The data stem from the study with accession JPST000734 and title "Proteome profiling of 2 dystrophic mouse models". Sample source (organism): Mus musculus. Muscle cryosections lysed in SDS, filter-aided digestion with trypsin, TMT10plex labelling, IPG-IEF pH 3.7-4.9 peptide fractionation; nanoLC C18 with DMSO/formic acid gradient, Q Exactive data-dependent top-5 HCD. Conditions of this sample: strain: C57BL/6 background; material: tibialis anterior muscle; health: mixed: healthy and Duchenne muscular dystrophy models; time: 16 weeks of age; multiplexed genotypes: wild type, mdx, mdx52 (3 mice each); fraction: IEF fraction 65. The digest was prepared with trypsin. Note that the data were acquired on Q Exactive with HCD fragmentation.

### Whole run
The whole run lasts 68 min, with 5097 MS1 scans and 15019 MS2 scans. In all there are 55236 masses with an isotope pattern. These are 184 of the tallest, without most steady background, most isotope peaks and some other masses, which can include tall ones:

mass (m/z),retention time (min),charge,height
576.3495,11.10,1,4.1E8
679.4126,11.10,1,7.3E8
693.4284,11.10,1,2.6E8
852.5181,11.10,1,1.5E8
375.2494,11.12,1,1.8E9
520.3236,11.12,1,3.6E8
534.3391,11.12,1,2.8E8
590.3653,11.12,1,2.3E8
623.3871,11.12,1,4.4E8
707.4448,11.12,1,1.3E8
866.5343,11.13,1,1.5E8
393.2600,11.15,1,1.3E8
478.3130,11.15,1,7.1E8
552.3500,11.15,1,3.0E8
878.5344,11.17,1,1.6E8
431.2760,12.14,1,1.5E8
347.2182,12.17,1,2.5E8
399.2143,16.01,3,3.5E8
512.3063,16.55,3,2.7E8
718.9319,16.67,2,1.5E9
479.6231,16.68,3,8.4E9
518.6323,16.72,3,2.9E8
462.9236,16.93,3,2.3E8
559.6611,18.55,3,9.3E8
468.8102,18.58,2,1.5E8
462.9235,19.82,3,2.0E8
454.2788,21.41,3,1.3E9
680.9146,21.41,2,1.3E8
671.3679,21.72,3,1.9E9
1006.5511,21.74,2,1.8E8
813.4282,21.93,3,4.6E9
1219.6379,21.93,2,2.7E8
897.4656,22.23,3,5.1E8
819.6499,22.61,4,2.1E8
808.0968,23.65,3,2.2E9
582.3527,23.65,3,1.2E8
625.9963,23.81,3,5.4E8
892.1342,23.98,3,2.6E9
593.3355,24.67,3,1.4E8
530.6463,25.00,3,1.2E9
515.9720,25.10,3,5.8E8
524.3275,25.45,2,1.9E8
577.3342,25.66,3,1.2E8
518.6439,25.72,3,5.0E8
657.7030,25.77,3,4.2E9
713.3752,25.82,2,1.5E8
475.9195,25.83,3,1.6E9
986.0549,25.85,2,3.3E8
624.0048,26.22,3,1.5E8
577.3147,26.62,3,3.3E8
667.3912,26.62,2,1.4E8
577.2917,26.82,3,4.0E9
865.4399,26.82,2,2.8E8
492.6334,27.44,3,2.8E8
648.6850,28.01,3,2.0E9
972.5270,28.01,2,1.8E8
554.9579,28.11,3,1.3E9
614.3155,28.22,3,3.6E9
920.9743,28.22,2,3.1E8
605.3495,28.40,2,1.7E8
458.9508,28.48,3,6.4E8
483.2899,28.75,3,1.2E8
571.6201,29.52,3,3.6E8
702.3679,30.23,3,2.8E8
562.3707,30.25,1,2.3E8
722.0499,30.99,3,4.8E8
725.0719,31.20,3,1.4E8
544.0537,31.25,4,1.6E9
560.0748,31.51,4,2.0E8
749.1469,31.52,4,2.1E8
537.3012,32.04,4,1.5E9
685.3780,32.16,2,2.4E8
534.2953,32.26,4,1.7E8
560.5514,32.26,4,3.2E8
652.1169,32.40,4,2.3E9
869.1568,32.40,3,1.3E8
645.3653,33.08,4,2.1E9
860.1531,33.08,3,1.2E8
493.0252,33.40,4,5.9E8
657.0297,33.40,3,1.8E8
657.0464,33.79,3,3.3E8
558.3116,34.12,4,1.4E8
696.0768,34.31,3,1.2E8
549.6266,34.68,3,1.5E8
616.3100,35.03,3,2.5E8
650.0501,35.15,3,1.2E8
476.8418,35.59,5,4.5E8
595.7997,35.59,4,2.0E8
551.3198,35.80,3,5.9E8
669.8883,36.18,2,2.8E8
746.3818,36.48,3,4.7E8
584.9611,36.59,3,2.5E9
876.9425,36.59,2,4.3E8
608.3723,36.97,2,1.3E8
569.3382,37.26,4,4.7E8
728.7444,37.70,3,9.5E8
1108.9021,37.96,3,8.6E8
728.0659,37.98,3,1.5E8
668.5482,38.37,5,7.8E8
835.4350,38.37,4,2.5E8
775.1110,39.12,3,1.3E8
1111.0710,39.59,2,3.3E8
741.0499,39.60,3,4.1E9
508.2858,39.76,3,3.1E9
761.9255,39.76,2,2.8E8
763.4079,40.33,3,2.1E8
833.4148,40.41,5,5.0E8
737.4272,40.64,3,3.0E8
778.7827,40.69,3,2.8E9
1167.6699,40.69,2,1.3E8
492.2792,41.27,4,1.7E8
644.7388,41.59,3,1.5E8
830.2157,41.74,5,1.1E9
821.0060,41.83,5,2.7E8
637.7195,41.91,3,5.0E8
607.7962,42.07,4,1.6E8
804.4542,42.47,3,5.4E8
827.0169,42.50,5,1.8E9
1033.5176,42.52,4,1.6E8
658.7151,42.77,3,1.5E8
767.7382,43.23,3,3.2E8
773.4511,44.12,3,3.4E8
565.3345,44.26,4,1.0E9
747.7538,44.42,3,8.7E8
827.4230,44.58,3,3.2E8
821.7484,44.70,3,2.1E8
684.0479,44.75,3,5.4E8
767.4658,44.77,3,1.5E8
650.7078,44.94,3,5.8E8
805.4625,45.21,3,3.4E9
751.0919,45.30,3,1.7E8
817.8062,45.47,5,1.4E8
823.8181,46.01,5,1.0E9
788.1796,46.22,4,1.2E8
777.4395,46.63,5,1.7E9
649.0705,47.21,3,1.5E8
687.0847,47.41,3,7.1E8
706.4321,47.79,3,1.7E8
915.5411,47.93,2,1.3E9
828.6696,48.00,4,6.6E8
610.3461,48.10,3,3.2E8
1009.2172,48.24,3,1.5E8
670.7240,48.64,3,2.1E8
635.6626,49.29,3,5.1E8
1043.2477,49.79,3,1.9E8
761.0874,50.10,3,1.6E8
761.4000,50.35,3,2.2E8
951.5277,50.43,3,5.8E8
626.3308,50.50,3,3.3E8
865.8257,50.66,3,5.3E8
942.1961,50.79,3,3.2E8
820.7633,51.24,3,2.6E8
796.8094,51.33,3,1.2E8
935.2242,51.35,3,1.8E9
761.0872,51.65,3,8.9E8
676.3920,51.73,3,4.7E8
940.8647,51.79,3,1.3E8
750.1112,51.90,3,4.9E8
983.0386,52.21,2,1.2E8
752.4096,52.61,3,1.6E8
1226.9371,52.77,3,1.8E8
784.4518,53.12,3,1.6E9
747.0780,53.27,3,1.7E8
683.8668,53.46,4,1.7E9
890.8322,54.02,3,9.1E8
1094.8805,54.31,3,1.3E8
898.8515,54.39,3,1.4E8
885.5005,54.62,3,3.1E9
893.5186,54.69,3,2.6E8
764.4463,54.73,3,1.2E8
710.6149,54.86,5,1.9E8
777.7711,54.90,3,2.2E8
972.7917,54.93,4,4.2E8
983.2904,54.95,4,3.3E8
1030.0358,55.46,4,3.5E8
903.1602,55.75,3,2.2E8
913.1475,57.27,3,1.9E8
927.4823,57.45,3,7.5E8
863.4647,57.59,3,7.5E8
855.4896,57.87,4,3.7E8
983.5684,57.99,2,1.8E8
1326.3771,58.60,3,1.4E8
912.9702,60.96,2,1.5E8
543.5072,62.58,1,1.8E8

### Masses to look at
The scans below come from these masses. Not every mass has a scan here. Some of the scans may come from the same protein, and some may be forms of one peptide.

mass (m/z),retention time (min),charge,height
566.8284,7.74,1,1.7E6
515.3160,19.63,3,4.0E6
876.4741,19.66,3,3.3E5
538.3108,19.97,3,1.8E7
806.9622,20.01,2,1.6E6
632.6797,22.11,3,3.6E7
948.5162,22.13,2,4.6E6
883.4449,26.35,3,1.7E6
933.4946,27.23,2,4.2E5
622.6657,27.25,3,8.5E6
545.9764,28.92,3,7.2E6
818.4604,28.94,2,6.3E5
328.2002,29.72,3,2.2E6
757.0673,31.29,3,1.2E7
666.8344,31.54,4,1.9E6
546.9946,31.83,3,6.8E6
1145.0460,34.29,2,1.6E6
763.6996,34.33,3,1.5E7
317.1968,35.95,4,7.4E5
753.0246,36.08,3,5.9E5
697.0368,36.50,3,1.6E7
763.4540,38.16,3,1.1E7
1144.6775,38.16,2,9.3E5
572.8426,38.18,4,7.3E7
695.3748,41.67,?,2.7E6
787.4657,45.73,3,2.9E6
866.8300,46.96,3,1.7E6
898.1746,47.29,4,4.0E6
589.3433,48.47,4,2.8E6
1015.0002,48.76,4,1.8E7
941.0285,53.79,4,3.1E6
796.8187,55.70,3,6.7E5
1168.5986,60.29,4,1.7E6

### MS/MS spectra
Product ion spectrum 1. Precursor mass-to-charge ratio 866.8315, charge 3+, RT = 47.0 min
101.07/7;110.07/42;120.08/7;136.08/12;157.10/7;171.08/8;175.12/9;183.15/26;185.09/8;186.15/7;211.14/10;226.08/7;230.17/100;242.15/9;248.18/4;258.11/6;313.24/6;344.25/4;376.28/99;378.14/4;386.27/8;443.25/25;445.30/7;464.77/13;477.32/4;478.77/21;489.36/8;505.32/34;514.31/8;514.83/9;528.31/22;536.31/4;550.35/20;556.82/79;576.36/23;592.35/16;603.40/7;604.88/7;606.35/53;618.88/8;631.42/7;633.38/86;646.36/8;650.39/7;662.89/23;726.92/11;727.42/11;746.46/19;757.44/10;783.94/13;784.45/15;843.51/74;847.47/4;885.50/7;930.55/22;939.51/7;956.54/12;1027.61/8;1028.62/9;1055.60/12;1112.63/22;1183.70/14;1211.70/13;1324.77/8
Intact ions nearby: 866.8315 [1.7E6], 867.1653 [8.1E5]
Peptide matches:
  (tmt)-RLEEQAVGVIQNTSPLGAEK(tmt) with an M+1 precursor, secure
Peak assignments: 101.07 (immonium Q) | 157.10 (int VG) | 183.15 (int PL-CO) | 185.09 (int SP) | 211.14 (int PL) | 230.17 (intact tag) | 242.15 (int IQ) | 258.11 (int EQ) | 376.28 (y1) | 386.27 (b1) | 443.25 (b5++) | 478.77 (b6++) | 505.32 (y2) | 528.31 (b7++) | 556.82 (b8++) | 576.36 (y3) | 606.35 (b9++) | 633.38 (y4) | 662.89 (b10++) | 726.92 (b11++) | 727.42 (b11++ M+1) | 746.46 (y5) | 757.44 (b4) | 783.94 (b12++) | 784.45 (b12++ M+1) | 843.51 (y6) | 885.50 (b5) | 930.55 (y7) | 939.51 (b6-NH3) | 956.54 (b6) | 1027.61 (a7) | 1028.62 (a7 M+1) | 1055.60 (b7) | 1112.63 (b8) | 1183.70 (a9) | 1211.70 (b9) | 1324.77 (b10)

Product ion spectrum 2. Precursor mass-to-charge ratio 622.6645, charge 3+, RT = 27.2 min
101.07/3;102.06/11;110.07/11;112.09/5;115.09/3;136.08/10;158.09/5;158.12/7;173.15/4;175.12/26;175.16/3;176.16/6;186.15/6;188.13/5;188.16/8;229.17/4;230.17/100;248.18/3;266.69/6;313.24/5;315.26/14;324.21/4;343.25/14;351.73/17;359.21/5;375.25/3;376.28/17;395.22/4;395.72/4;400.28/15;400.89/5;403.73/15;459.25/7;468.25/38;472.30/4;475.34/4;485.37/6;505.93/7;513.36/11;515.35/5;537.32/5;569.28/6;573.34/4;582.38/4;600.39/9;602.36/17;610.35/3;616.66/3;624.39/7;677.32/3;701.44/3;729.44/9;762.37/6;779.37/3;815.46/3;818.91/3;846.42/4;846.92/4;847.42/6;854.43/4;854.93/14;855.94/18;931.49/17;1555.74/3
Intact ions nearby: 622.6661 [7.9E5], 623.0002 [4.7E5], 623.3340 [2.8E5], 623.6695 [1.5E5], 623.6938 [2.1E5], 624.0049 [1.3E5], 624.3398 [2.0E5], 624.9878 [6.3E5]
Peptide matches:
  (tmt)-LGLSESDENC(cam)K(tmt)R, secure
Peak assignments: 102.06 (immonium E) | 112.09 (immonium R-NH3) | 158.09 (y1-NH3) | 175.12 (y1) | 230.17 (intact tag) | 266.69 (y2++) | 315.26 (a1) | 343.25 (b1) | 395.22 (y4-NH3++) | 400.28 (b2) | 403.73 (y4++) | 459.25 (y5-H2O++) | 468.25 (y5++) | 485.37 (a3) | 513.36 (b3) | 515.35 (y2-NH3) | 569.28 (y7++) | 582.38 (b4-H2O) | 600.39 (b4) | 616.66 (precursor-H2O+++) | 677.32 (y9++) | 701.44 (a5) | 729.44 (b5) | 762.37 (y11++) | 931.49 (b7)

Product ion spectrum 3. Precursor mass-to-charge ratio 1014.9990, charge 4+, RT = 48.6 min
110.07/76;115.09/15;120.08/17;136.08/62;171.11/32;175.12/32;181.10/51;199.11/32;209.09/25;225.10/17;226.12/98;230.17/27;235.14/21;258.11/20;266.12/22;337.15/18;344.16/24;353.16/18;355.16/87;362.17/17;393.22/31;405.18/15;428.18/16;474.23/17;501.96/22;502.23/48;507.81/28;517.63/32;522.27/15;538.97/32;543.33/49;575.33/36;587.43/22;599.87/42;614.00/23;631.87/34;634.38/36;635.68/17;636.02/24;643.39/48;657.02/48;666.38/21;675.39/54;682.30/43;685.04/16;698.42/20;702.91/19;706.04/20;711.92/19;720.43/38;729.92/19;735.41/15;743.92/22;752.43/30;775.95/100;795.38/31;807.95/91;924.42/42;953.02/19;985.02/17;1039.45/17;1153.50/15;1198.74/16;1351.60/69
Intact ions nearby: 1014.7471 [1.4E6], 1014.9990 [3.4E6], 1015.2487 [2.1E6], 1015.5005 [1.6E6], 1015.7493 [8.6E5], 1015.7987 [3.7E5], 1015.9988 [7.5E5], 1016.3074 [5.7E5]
Peptide matches:
  (tmt)-K(tmt)LC(cam)M(ox)AALSHQPQEFPTYVEPTNDEIC(cam)EAFR with an M+1 precursor, secure
Peak assignments: 110.07 (immonium H) | 120.08 (immonium F) | 136.08 (immonium Y) | 171.11 (int PT-CO) | 175.12 (y1) | 181.10 (int PT-H2O) | 199.11 (int PT) | 225.10 (int SH) | 226.12 (int QP) | 230.17 (intact tag) | 258.11 (int QE) | 266.12 (int HQ) | 337.15 (int PQE-H2O) | 344.16 (int PTY-H2O) | 353.16 (int SHQ) | 355.16 (int PQE) | 362.17 (int PTY) | 393.22 (y3) | 405.18 (int QEF) | 428.18 (int PTND) | 502.23 (int PQEF) | 522.27 (y4) | 538.97 (b10+++) | 575.33 (b6++) | 587.43 (b1) | 614.00 (b12+++) | 631.87 (b7++) | 657.02 (b13+++) | 666.38 (b8-H2O++) | 675.39 (b8++) | 682.30 (y5) | 706.04 (b14+++) | 743.92 (b9++) | 795.38 (y6) | 807.95 (b10++) | 924.42 (y7) | 985.02 (b13++) | 1039.45 (y8) | 1153.50 (y9) | 1198.74 (b7-CH4SO) | 1351.60 (y11)

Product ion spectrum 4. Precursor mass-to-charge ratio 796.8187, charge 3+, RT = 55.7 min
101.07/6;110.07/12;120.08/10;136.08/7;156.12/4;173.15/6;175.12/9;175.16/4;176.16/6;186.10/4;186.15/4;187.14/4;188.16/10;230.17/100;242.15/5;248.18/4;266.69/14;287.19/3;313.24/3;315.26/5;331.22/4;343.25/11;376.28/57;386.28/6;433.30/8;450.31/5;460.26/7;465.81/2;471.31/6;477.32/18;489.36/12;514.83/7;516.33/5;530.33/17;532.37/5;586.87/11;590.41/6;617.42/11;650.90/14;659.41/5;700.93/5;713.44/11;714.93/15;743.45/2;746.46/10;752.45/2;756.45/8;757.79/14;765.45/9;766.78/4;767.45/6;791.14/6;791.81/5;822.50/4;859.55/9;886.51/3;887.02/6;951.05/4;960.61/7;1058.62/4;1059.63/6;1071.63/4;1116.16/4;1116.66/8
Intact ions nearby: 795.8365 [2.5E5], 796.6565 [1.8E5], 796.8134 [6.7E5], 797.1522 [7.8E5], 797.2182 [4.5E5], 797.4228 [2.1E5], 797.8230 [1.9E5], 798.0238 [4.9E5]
Peptide matches:
  (tmt)-TELK(tmt)ELQQTLEQLK(tmt), secure
Peak assignments: 101.07 (immonium Q) | 230.17 (intact tag) | 331.22 (b1) | 376.28 (y1) | 460.26 (b2) | 465.81 (b4++) | 489.36 (y2) | 530.33 (b5++) | 586.87 (b6++) | 617.42 (y3) | 650.90 (b7++) | 714.93 (b8++) | 746.46 (y4) | 756.45 (b9-H2O++) | 765.45 (b9++) | 791.14 (precursor-NH3+++) | 859.55 (y5) | 886.51 (b11++) | 887.02 (b11++ M+1) | 960.61 (y6) | 1071.63 (y7-NH3)

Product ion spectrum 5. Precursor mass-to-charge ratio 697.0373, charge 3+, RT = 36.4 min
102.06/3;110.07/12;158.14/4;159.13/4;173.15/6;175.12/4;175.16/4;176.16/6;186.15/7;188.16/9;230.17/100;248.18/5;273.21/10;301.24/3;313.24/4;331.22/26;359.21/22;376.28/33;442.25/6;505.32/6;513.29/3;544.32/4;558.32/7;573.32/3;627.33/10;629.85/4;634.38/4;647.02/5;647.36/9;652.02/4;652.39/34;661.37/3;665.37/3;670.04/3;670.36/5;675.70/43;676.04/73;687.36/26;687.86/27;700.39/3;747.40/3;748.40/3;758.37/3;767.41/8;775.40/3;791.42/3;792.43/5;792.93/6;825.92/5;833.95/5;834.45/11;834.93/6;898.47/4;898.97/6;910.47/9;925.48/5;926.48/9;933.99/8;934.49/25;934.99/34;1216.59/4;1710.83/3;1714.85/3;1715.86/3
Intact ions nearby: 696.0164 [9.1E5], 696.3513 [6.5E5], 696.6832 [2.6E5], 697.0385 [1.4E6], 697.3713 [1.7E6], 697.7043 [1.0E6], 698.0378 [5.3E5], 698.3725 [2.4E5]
Peptide matches:
  (tmt)-EM(ox)ANMK(tmt)EEFEK(tmt), probable
  (tmt)-EMANM(ox)K(tmt)EEFEK(tmt), outside chance
Peak assignments (top candidate): 102.06 (immonium E) | 230.17 (intact tag) | 331.22 (a1) | 359.21 (b1) | 376.28 (y1) | 442.25 (b2-CH4SO) | 505.32 (y2) | 513.29 (b3-CH4SO) | 627.33 (b4-CH4SO) | 634.38 (y6++) | 652.39 (y3) | 675.70 (precursor-CH4SO+++) | 676.04 (precursor-CH4SO+++ M+1) | 748.40 (y8-NH3++) | 758.37 (b5-CH4SO) | 792.43 (y9++) | 792.93 (y9++ M+1) | 910.47 (y5)

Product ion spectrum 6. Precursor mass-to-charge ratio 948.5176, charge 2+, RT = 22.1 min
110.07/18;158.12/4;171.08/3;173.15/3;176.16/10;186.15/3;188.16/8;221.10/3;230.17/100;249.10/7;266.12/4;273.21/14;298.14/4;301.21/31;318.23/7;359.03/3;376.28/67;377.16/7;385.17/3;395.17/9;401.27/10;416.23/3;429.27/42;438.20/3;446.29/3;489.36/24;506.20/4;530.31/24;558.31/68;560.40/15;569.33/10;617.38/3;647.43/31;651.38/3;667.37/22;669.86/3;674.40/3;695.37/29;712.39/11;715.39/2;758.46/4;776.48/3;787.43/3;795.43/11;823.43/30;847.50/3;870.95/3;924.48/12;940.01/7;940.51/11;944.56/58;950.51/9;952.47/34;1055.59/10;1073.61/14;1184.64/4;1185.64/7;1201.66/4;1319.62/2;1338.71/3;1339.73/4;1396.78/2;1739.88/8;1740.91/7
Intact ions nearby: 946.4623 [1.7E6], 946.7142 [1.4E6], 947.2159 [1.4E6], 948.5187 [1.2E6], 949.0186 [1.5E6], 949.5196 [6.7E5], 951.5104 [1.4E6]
Peptide matches:
  (tmt)-AQEHQEPAESALK(tmt), secure
Peak assignments: 110.07 (immonium H) | 230.17 (intact tag) | 266.12 (int HQ) | 273.21 (a1) | 298.14 (int EPA) | 301.21 (b1) | 376.28 (y1) | 377.16 (int QEH-H2O) | 385.17 (int PAES) | 395.17 (int QEH) | 401.27 (a2) | 429.27 (b2) | 489.36 (y2) | 530.31 (a3) | 558.31 (b3) | 560.40 (y3) | 647.43 (y4) | 667.37 (a4) | 669.86 (y10++) | 695.37 (b4) | 758.46 (y5-H2O) | 776.48 (y5) | 795.43 (a5) | 823.43 (b5) | 924.48 (a6) | 940.01 (precursor-NH3++) | 940.51 (precursor-NH3++ M+1) | 944.56 (y7) | 952.47 (b6) | 1055.59 (y8-H2O) | 1073.61 (y8) | 1184.64 (y9-NH3) | 1201.66 (y9) | 1319.62 (b10-NH3)

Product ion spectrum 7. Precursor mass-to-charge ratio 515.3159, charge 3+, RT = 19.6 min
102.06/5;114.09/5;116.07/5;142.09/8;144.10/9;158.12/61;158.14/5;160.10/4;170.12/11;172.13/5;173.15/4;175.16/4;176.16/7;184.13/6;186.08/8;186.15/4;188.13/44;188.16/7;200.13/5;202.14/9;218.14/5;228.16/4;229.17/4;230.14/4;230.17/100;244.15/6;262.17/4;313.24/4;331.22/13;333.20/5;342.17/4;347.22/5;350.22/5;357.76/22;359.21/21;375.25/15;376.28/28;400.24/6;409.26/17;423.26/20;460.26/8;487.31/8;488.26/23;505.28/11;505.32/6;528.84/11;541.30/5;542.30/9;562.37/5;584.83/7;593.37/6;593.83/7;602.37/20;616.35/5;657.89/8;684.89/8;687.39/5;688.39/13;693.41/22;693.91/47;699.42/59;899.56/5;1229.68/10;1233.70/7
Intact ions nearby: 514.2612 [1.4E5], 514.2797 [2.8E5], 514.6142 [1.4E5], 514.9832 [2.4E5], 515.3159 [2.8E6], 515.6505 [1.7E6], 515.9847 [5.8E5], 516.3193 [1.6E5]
Peptide matches:
  (tmt)-EEK(tmt)PPEK(tmt), secure
Peak assignments: 102.06 (immonium E) | 230.17 (intact tag) | 331.22 (a1) | 350.22 (y4++) | 359.21 (b1) | 376.28 (y1) | 423.26 (b3++) | 460.26 (a2) | 487.31 (y2-H2O) | 488.26 (b2) | 505.32 (y2) | 528.84 (y5++) | 584.83 (b6++) | 593.37 (y6++) | 602.37 (y3) | 699.42 (y4)

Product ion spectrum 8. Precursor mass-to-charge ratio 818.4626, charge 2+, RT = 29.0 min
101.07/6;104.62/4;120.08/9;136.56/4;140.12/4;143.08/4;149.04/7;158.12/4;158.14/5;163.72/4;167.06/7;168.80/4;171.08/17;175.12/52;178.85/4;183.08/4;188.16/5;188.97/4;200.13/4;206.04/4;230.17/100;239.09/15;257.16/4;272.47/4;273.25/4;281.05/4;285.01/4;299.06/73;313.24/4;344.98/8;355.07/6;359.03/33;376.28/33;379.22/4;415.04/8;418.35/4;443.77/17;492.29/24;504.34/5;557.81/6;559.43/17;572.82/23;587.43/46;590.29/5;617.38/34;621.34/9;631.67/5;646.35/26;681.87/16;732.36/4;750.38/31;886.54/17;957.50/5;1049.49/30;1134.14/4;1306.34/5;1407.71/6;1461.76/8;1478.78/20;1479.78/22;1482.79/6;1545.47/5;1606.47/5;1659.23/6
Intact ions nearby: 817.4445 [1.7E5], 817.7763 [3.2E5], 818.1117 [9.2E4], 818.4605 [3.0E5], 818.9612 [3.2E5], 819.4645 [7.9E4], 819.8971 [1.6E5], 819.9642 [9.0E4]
Peptide matches:
  (tmt)-K(tmt)PSDEEFAVR, secure
Peak assignments: 120.08 (immonium F) | 175.12 (y1) | 230.17 (intact tag) | 257.16 (y2-NH3) | 492.29 (y4) | 559.43 (a1) | 572.82 (b6++) | 587.43 (b1) | 621.34 (y5) | 646.35 (b7++) | 681.87 (b8++) | 732.36 (y6-H2O) | 750.38 (y6) | 886.54 (b4) | 1049.49 (y9)

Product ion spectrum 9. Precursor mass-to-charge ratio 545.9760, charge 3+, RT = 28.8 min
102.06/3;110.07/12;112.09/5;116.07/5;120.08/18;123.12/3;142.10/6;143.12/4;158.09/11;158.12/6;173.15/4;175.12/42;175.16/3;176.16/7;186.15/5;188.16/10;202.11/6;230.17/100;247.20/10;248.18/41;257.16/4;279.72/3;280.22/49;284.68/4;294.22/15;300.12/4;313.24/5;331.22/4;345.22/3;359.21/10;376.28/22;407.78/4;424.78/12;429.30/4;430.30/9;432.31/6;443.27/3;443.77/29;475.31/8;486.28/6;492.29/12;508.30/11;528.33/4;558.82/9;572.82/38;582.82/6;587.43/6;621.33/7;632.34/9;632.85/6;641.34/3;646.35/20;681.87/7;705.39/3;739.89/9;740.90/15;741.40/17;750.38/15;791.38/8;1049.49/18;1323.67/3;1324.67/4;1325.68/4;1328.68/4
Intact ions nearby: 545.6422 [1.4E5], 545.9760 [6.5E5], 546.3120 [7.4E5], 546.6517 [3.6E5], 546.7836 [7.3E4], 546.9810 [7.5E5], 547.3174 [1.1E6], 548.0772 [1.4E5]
Same neutral mass as scan 8, in a different charge state and at about the same time. Shared peaks include scan 8's b6++, b7++, b8++, y1, y4, y5, y6 and y9.
Peptide matches:
  (tmt)-K(tmt)PSDEEFAVR, secure
Peak assignments: 102.06 (immonium E) | 112.09 (immonium R-NH3) | 120.08 (immonium F) | 158.09 (y1-NH3) | 175.12 (y1) | 230.17 (intact tag) | 257.16 (y2-NH3) | 294.22 (b1++) | 300.12 (int PSD) | 345.22 (y3) | 443.77 (b4++) | 492.29 (y4) | 508.30 (b5++) | 572.82 (b6++) | 587.43 (b1) | 621.33 (y5) | 646.35 (b7++) | 681.87 (b8++) | 750.38 (y6) | 1049.49 (y9)

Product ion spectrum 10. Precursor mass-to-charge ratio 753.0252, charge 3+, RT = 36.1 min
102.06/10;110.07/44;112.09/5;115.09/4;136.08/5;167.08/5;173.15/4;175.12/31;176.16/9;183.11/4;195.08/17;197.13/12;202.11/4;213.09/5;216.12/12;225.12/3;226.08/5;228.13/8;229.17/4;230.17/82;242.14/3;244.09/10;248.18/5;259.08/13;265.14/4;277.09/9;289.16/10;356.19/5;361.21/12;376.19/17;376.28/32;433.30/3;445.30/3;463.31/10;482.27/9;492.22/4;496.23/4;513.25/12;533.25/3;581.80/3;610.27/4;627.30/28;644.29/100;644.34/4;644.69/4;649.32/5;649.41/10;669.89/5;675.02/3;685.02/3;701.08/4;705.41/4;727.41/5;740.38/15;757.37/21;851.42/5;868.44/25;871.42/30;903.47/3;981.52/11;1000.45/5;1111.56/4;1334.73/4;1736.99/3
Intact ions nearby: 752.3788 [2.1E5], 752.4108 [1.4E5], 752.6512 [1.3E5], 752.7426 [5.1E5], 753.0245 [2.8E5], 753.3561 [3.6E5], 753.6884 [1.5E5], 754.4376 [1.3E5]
Peptide matches:
  (tmt)-MEGD(-h2o)LNEM(ox)EIQLNHSNR, favoured
  (tmt)-ME(-h2o)GDLNEM(ox)EIQLNHSNR, outside chance
Peak assignments (top candidate): 102.06 (immonium E) | 110.07 (immonium H) | 112.09 (immonium R-NH3) | 175.12 (y1) | 226.08 (int NE-H2O) | 228.13 (int LN) | 230.17 (intact tag) | 244.09 (int NE) | 259.08 (int EM(ox)-H2O) | 277.09 (int EM(ox)) | 289.16 (y2) | 361.21 (b1) | 376.19 (y3) | 496.23 (y4-NH3) | 513.25 (y4) | 610.27 (y5-NH3) | 627.30 (y5) | 644.29 (b4) | 740.38 (y6) | 757.37 (b5) | 851.42 (y7-NH3) | 868.44 (y7) | 871.42 (b6) | 981.52 (y8) | 1000.45 (b7)

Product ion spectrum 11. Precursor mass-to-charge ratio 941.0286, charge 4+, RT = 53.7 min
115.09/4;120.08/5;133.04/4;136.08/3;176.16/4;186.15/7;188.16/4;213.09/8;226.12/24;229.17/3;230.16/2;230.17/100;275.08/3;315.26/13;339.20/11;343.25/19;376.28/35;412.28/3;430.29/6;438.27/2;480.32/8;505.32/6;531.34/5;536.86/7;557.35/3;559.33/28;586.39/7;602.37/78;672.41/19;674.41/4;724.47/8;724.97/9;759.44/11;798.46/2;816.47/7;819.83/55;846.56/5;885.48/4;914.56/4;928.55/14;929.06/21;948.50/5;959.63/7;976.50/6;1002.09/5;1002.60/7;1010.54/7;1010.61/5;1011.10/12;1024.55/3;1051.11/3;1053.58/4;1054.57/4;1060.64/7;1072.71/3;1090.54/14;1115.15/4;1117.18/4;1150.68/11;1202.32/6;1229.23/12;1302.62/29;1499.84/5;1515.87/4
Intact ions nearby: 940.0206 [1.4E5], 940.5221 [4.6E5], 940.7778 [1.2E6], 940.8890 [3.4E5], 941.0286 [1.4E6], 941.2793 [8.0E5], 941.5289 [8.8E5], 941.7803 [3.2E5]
Peptide matches:
  (tmt)-ISELSGC(cam)NPDPQIVPFRGDYLVLK(tmt)PEK(tmt) with an M+2 precursor, secure
Peak assignments: 120.08 (immonium F) | 133.04 (immonium C(cam)) | 136.08 (immonium Y) | 213.09 (int PD) | 226.12 (int PQ) | 230.17 (intact tag) | 275.08 (int C(cam)N) | 315.26 (a1) | 339.20 (int PQI) | 343.25 (b1) | 376.28 (y1) | 412.28 (b2-H2O) | 430.29 (b2) | 438.27 (int PQIV) | 480.32 (y4++) | 505.32 (y2) | 531.34 (a3) | 536.86 (y5++) | 559.33 (b3) | 586.39 (y6++) | 602.37 (y3) | 672.41 (b4) | 724.47 (y8++) | 724.97 (y8++ M+1) | 759.44 (b5) | 798.46 (b6-H2O) | 816.47 (b6) | 819.83 (y17+++) | 948.50 (a7) | 959.63 (y4) | 976.50 (b7) | 1002.09 (y13-NH3++) | 1002.60 (y13-NH3++ M+1) | 1010.61 (y13++) | 1072.71 (y5) | 1090.54 (b8) | 1229.23 (y17++) | 1302.62 (b10)

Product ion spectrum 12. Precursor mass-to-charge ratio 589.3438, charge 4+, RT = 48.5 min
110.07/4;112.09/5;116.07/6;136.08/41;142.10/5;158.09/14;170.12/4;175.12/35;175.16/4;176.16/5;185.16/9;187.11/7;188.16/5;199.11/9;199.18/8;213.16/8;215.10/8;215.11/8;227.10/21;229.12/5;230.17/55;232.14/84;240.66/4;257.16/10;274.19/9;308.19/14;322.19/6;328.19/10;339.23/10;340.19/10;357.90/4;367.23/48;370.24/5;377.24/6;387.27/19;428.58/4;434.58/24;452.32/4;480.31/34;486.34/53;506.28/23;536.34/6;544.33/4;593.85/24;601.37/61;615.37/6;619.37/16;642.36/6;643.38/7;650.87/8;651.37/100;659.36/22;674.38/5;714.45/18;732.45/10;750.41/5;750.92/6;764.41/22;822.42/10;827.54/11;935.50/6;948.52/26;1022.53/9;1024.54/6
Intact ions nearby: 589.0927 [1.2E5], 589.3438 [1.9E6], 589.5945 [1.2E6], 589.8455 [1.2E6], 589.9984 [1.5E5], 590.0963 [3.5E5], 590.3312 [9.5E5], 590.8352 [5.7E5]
Peptide matches:
  (tmt)-HLYAK(tmt)DDPELIDVLVR, secure
Peak assignments: 110.07 (immonium H) | 112.09 (immonium R-NH3) | 136.08 (immonium Y) | 158.09 (y1-NH3) | 175.12 (y1) | 185.16 (int VL-CO) | 187.11 (int DV-CO) | 199.11 (int PE-CO) | 213.16 (int VL) | 215.10 (int DV) | 227.10 (int PE) | 229.12 (int ID) | 230.17 (intact tag) | 240.66 (b2++) | 257.16 (y2-NH3) | 274.19 (y2) | 322.19 (b3++) | 328.19 (int IDV) | 339.23 (a1) | 340.19 (int PEL) | 357.90 (b5+++) | 367.23 (b1) | 370.24 (y3-NH3) | 387.27 (y3) | 434.58 (b7+++) | 452.32 (a2) | 480.31 (b2) | 486.34 (y4) | 536.34 (b5++) | 544.33 (int AK(tmt)D) | 593.85 (b6++) | 601.37 (y5) | 642.36 (b7-H2O++) | 643.38 (b3) | 651.37 (b7++) | 659.36 (int AK(tmt)DD) | 714.45 (y6) | 764.41 (b9++) | 827.54 (y7)

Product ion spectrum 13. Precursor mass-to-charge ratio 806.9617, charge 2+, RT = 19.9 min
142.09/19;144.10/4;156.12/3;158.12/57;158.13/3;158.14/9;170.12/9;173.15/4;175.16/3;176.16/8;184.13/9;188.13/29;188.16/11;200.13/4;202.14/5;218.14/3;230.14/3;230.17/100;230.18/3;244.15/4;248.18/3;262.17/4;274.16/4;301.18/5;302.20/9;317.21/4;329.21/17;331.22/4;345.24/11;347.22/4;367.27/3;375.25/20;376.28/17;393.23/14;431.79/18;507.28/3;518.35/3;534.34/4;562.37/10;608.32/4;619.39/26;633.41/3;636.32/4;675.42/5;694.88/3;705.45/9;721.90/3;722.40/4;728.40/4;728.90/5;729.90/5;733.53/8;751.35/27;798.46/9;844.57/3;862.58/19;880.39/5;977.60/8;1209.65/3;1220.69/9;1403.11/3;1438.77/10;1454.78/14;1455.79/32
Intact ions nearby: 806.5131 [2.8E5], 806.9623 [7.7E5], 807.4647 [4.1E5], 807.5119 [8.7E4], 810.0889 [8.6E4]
Peptide matches:
  (tmt)-YNEDEK(tmt)K(tmt), secure
Peak assignments: 230.17 (intact tag) | 376.28 (y1) | 393.23 (b1) | 507.28 (b2) | 608.32 (a3) | 636.32 (b3) | 733.53 (y2) | 751.35 (b4) | 798.46 (precursor-NH3++) | 844.57 (y3-H2O) | 862.58 (y3) | 880.39 (b5) | 977.60 (y4) | 1220.69 (y6)

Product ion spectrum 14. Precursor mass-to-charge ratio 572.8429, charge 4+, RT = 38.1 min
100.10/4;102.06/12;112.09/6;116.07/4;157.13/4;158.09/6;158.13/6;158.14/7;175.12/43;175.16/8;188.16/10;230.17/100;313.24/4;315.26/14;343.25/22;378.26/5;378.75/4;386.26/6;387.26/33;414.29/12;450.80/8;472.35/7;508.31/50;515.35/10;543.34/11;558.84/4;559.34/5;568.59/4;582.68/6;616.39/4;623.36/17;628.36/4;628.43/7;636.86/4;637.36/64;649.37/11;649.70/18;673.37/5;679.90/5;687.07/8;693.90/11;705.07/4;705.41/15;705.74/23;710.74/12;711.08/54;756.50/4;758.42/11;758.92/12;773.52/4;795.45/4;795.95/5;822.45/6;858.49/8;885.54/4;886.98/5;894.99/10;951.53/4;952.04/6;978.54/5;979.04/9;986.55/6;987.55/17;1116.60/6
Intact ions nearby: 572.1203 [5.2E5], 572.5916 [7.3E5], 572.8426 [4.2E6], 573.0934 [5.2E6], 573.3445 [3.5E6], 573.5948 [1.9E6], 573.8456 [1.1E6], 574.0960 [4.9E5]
Peptide matches:
  (tmt)-IAEK(tmt)DEEIEQLK(tmt)R, secure
Peak assignments: 102.06 (immonium E) | 112.09 (immonium R-NH3) | 158.09 (y1-NH3) | 175.12 (y1) | 230.17 (intact tag) | 315.26 (a1) | 343.25 (b1) | 378.75 (y4-NH3++) | 387.26 (y4++) | 414.29 (b2) | 450.80 (b4++) | 508.31 (b5++) | 515.35 (y2-NH3) | 543.34 (b3) | 568.59 (precursor-NH3++++) | 582.68 (y10+++) | 628.43 (y3-NH3) | 637.36 (b7++) | 649.37 (y12+++) | 649.70 (y12+++ M+1) | 673.37 (int AEK(tmt)D) | 693.90 (b8++) | 756.50 (y4-NH3) | 758.42 (b9++) | 758.92 (b9++ M+1) | 773.52 (y4) | 822.45 (b10++) | 885.54 (y5-NH3)

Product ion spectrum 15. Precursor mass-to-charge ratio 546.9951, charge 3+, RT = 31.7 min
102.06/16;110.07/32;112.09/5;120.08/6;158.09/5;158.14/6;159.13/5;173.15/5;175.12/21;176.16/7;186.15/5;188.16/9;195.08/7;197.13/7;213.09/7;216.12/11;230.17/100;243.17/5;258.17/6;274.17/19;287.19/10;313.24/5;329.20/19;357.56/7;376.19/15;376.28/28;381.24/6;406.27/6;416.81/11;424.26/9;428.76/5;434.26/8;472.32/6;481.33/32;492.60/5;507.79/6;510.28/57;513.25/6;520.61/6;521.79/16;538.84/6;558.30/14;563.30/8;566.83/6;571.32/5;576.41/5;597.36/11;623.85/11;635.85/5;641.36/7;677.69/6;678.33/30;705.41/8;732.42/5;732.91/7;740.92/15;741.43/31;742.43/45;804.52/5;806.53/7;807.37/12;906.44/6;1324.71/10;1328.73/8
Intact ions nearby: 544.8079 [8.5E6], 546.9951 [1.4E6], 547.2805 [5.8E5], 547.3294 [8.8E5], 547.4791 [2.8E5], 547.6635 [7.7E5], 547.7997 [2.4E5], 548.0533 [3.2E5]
Peptide matches:
  (tmt)-GFEDEVK(tmt)K(tmt), secure
Peak assignments: 102.06 (immonium E) | 120.08 (immonium F) | 230.17 (intact tag) | 287.19 (b1) | 376.28 (y1) | 406.27 (a2) | 416.81 (y3++) | 434.26 (b2) | 472.32 (y4-H2O++) | 481.33 (y4++) | 538.84 (y5++) | 563.30 (b3) | 623.85 (b7-NH3++) | 678.33 (b4) | 807.37 (b5) | 906.44 (b6)

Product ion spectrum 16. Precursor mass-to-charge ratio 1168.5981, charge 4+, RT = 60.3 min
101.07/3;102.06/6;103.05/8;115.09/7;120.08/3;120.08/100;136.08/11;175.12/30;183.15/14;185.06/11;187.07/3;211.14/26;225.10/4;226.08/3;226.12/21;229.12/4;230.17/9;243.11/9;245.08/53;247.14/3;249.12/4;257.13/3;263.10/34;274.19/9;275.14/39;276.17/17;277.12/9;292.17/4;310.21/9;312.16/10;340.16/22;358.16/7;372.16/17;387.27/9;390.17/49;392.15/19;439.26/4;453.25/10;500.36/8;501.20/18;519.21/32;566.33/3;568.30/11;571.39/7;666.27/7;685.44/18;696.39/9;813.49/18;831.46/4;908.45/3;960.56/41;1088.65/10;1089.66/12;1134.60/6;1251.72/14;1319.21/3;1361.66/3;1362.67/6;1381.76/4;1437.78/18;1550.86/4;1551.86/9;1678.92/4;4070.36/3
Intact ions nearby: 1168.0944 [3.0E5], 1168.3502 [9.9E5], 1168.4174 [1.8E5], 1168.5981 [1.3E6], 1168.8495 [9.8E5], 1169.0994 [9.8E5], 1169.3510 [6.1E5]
Peptide matches: no reliable match

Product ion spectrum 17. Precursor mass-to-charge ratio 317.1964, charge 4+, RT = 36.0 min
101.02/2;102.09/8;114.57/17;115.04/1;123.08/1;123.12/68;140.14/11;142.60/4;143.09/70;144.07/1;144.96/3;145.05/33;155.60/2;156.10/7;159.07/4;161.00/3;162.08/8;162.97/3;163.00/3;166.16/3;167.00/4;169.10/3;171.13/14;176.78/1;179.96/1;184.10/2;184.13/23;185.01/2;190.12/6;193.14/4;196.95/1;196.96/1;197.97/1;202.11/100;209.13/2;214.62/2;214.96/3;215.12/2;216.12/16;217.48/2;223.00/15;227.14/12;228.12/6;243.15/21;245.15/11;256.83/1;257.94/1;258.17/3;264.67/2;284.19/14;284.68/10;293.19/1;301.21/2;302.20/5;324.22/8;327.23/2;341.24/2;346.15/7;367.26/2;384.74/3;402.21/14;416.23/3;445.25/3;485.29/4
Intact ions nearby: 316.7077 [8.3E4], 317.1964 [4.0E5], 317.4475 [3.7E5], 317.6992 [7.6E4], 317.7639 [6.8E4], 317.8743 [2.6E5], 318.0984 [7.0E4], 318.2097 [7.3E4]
Peptide matches: no confident match

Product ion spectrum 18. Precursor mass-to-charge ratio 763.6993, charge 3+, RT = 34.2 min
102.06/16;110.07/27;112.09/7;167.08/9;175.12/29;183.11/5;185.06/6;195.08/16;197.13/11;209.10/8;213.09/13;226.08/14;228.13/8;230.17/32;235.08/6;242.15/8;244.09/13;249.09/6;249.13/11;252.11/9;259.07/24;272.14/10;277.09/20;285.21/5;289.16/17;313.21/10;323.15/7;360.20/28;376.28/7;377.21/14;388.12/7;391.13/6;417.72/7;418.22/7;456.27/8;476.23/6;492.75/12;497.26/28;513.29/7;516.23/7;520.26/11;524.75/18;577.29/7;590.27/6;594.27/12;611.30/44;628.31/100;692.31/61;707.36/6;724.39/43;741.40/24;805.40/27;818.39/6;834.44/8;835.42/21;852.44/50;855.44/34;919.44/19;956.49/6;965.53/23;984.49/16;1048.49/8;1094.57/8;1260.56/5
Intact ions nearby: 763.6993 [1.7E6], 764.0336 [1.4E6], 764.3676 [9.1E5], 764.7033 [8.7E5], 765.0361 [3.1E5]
Peptide matches:
  (tmt)-M(ox)E(me)GDLNEMEIQLNHSNR, probable
Peak assignments: 102.06 (immonium E) | 110.07 (immonium H) | 112.09 (immonium R-NH3) | 175.12 (y1) | 230.17 (intact tag) | 272.14 (y2-NH3) | 289.16 (y2) | 377.21 (b1) | 456.27 (b2-CH4SO) | 513.29 (b3-CH4SO) | 520.26 (b2) | 577.29 (b3) | 628.31 (b4-CH4SO) | 692.31 (b4) | 741.40 (b5-CH4SO) | 805.40 (b5) | 855.44 (b6-CH4SO) | 919.44 (b6) | 984.49 (b7-CH4SO) | 1048.49 (b7)

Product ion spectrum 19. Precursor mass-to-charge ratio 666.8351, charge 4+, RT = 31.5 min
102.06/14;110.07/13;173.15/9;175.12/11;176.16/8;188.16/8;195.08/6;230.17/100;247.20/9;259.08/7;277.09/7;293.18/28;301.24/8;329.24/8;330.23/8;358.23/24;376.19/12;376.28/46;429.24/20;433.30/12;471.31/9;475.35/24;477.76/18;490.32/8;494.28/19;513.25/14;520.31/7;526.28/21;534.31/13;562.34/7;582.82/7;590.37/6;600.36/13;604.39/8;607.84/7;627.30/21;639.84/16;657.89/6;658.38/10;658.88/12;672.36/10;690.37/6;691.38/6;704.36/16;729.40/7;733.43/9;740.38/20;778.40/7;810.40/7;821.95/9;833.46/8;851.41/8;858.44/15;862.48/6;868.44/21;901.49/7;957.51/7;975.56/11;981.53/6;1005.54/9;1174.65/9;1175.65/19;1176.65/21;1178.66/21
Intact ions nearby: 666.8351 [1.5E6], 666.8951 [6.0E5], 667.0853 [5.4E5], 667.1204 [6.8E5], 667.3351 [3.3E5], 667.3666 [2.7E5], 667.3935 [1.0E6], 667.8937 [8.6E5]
Peptide matches:
  (tmt)-K(tmt)M(diox)EGDLNEM(ox)EIQLNHSNR, probable
Peak assignments: 102.06 (immonium E) | 110.07 (immonium H) | 175.12 (y1) | 230.17 (intact tag) | 376.19 (y3) | 513.25 (y4) | 526.28 (b5++) | 582.82 (b6++) | 627.30 (y5) | 639.84 (b7++) | 704.36 (b8++) | 733.43 (b2-NH3) | 740.38 (y6) | 851.41 (y7-NH3) | 862.48 (b3-NH3) | 868.44 (y7) | 981.53 (y8)

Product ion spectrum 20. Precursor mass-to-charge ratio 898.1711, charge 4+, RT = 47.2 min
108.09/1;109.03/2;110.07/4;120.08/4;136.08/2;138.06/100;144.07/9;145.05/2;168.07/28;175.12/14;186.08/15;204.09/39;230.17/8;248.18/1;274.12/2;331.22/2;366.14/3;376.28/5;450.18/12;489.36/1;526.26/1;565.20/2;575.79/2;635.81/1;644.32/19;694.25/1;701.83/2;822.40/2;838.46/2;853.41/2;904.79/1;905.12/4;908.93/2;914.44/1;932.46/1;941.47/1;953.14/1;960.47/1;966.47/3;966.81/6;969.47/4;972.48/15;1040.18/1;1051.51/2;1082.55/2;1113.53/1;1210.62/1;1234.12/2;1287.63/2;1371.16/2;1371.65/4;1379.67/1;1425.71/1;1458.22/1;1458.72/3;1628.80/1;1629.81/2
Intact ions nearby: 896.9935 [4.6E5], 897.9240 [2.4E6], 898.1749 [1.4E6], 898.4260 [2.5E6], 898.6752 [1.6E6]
Peptide matches:
  (tmt)-TNSSFIQGFVDHVK(tmt)EDC(cam)DR with an N-glycan of about 876 Da, composition not settled, taking the precursor as the M+1 isotope peak, probable
Peak assignments: 110.07 (immonium H) | 120.08 (immonium F) | 138.06 (HexNAc fragment) | 144.07 (HexNAc fragment) | 168.07 (HexNAc-2H2O) | 175.12 (y1) | 186.08 (HexNAc-H2O) | 204.09 (HexNAc) | 230.17 (intact tag) | 331.22 (b1) | 366.14 (HexHexNAc) | 450.18 (y3) | 526.26 (y6++) | 565.20 (y4) | 575.79 (y7++) | 635.81 (y8-NH3++) | 644.32 (y8++) | 694.25 (y5) | 701.83 (y9++) | 853.41 (y12++) | 904.79 (Y0+++) | 905.12 (Y0+++ M+1) | 908.93 (y13-NH3++) | 972.48 (Y1+++) | 1040.18 (Y2+++) | 1051.51 (y6) | 1287.63 (y8) | 1458.22 (Y1++) | 1458.72 (Y1++ M+1)

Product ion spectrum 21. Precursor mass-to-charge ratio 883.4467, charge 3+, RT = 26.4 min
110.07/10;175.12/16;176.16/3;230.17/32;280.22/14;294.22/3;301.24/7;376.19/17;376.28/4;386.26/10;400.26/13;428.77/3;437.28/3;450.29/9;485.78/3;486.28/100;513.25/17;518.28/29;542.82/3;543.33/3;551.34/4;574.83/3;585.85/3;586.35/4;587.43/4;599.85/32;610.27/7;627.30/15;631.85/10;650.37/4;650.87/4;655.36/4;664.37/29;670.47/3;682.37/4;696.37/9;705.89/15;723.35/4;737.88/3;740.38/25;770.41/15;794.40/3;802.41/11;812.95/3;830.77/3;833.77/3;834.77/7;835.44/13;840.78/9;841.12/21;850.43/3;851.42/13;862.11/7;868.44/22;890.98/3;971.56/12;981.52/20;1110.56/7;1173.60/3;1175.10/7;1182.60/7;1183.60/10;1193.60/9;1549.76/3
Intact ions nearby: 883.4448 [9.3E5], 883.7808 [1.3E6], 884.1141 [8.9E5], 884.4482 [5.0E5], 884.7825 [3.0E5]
Relative to scan 19, the neutral mass is about 15.99 Da lighter. The peaks in common include scan 19's y1, y3, y4, y5, y6, y7 and y8. Shifted by that mass, divided by the ion's charge: that scan's b5++ to 518.28, b6++ to 574.83, b7++ to 631.85, b8++ to 696.37.
Peptide matches:
  (tmt)-K(tmt)M(ox)EGDLNEM(ox)EIQLNHSNR, secure
Peak assignments: 110.07 (immonium H) | 175.12 (y1) | 230.17 (intact tag) | 294.22 (b1++) | 376.19 (y3) | 513.25 (y4) | 518.28 (b5++) | 574.83 (b6++) | 587.43 (b1) | 610.27 (y5-NH3) | 627.30 (y5) | 631.85 (b7++) | 670.47 (b2-CH4SO) | 696.37 (b8++) | 723.35 (y6-NH3) | 740.38 (y6) | 850.43 (y7-H2O) | 851.42 (y7-NH3) | 862.11 (precursor-CH4SO+++) | 868.44 (y7) | 971.56 (b5-CH4SO) | 981.52 (y8) | 1110.56 (y9) | 1193.60 (y10-CH4SO) | 1549.76 (y13-CH4SO)

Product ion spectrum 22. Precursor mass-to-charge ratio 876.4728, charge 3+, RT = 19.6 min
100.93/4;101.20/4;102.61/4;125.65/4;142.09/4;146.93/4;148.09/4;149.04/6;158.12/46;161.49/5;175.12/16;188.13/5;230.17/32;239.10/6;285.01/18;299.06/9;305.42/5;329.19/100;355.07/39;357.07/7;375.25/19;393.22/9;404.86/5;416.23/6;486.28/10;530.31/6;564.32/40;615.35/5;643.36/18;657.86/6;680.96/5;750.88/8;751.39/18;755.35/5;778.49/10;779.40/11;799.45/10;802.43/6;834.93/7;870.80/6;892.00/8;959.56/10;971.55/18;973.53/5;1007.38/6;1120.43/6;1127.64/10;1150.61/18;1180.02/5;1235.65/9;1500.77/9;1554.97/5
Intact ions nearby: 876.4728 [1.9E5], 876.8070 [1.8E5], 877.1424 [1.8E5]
Peptide matches:
  (tmt)-GEK(tmt)GEP(ox)GGAGADGVP(ox)GK(tmt)DGPR, outside chance
Peak assignments: 175.12 (y1) | 230.17 (intact tag) | 329.19 (y3) | 416.23 (b2) | 486.28 (y7++) | 564.32 (y9++) | 643.36 (int P(ox)GK(tmt)D) | 657.86 (b10++) | 750.88 (b12++) | 779.40 (b13++) | 834.93 (y16++) | 870.80 (precursor-NH3+++) | 959.56 (b5) | 971.55 (y7) | 1127.64 (y9) | 1500.77 (b12)

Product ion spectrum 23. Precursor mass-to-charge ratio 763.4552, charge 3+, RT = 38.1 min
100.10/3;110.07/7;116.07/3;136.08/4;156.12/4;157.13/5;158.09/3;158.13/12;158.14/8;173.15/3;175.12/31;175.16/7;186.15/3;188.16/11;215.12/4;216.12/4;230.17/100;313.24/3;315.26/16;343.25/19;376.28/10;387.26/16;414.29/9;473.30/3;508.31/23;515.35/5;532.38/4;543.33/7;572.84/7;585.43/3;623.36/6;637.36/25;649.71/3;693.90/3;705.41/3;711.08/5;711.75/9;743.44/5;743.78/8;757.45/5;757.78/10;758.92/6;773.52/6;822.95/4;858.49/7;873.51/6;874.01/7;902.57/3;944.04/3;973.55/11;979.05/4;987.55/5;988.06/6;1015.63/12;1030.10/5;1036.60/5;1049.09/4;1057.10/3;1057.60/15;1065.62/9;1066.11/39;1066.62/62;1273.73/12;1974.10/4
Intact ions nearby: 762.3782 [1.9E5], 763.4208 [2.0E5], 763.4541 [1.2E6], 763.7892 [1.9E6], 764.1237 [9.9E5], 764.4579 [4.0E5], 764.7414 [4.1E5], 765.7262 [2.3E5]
Same neutral mass as scan 14, in a different charge state and at about the same time. The peaks in common include scan 14's b2, b3, b5++, b7++, b8++, y1, y4 and y4++.
Peptide matches:
  (tmt)-IAEK(tmt)DEEIEQLK(tmt)R, secure
Peak assignments: 158.09 (y1-NH3) | 175.12 (y1) | 230.17 (intact tag) | 315.26 (a1) | 343.25 (b1) | 387.26 (y4++) | 414.29 (b2) | 508.31 (b5++) | 515.35 (a3) | 532.38 (y2) | 543.33 (b3) | 572.84 (b6++) | 637.36 (b7++) | 693.90 (b8++) | 757.45 (precursor-H2O+++) | 757.78 (precursor-NH3+++) | 773.52 (y4) | 873.51 (y10++) | 874.01 (y10++ M+1) | 902.57 (y5) | 973.55 (y12++) | 1015.63 (b5)

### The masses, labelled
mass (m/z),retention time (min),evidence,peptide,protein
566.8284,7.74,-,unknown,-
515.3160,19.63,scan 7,(tmt)-EEK(tmt)PPEK(tmt),Prrc2c
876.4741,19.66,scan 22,(tmt)-GEK(tmt)GEP(ox)GGAGADGVP(ox)GK(tmt)DGPR (only a guess),"Col3a1, if the peptide is right"
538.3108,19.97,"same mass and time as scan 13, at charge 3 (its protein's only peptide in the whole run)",(tmt)-YNEDEK(tmt)K(tmt),Klhl40 (rests on one peptide)
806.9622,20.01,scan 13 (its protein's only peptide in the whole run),(tmt)-YNEDEK(tmt)K(tmt),Klhl40 (rests on one peptide)
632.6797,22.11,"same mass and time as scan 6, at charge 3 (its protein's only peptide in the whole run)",(tmt)-AQEHQEPAESALK(tmt),Coq3 (rests on one peptide)
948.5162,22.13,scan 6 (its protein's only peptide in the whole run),(tmt)-AQEHQEPAESALK(tmt),Coq3 (rests on one peptide)
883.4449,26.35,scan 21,(tmt)-K(tmt)M(ox)EGDLNEM(ox)EIQLNHSNR,Myh1 (or a close relative)
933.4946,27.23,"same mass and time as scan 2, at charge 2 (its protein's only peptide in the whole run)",(tmt)-LGLSESDENC(cam)K(tmt)R,Usp24 (rests on one peptide)
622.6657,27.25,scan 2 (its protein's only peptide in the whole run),(tmt)-LGLSESDENC(cam)K(tmt)R,Usp24 (rests on one peptide)
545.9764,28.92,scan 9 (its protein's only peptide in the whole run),(tmt)-K(tmt)PSDEEFAVR,Arhgef7 (rests on one peptide)
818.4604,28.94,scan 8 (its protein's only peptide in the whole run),(tmt)-K(tmt)PSDEEFAVR,Arhgef7 (rests on one peptide)
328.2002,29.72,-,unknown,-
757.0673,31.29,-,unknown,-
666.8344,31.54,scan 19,(tmt)-K(tmt)M(diox)EGDLNEM(ox)EIQLNHSNR,Myh1 (or a close relative)
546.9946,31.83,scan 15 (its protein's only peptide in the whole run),(tmt)-GFEDEVK(tmt)K(tmt),Bzw1 (rests on one peptide)
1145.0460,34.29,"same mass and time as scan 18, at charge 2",(tmt)-M(ox)E(me)GDLNEMEIQLNHSNR,Myh1 (or a close relative)
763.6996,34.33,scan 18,(tmt)-M(ox)E(me)GDLNEMEIQLNHSNR,Myh1 (or a close relative)
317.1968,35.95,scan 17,unknown,-
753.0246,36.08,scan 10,(tmt)-MEGD(-h2o)LNEM(ox)EIQLNHSNR (site uncertain),Myh1 (or a close relative)
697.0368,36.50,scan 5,(tmt)-EM(ox)ANMK(tmt)EEFEK(tmt) (site uncertain),Myh1
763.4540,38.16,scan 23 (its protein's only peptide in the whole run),(tmt)-IAEK(tmt)DEEIEQLK(tmt)R,Myh3 (rests on one peptide)
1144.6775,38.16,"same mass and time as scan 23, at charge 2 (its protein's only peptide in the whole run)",(tmt)-IAEK(tmt)DEEIEQLK(tmt)R,Myh3 (rests on one peptide)
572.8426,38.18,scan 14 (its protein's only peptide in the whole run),(tmt)-IAEK(tmt)DEEIEQLK(tmt)R,Myh3 (rests on one peptide)
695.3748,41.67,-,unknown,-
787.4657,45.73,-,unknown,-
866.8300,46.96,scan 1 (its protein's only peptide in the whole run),(tmt)-RLEEQAVGVIQNTSPLGAEK(tmt) with an M+1 precursor,Syne3 (rests on one peptide)
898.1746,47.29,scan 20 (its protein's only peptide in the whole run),"(tmt)-TNSSFIQGFVDHVK(tmt)EDC(cam)DR, glycosylated (about 876 Da of glycan, composition uncertain), taking the precursor as the M+1 isotope peak",Psap (rests on one peptide)
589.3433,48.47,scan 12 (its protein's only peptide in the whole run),(tmt)-HLYAK(tmt)DDPELIDVLVR,Skic3 (rests on one peptide)
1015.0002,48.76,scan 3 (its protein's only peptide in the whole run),(tmt)-K(tmt)LC(cam)M(ox)AALSHQPQEFPTYVEPTNDEIC(cam)EAFR with an M+1 precursor,Gc (rests on one peptide)
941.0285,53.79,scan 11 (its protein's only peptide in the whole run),(tmt)-ISELSGC(cam)NPDPQIVPFRGDYLVLK(tmt)PEK(tmt) with an M+2 precursor,L2hgdh (rests on one peptide)
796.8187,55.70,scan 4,(tmt)-TELK(tmt)ELQQTLEQLK(tmt),Numa1
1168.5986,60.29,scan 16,unknown,-

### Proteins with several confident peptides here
- Scans 5, 10, 18, 19 and 21: 3 peptides of Myosin-1 (Myh1, Q5SX40). These scans cover residues 855-865 and 1624-1641 of its 1942 residues. 2 of the peptides could also come from a close relative.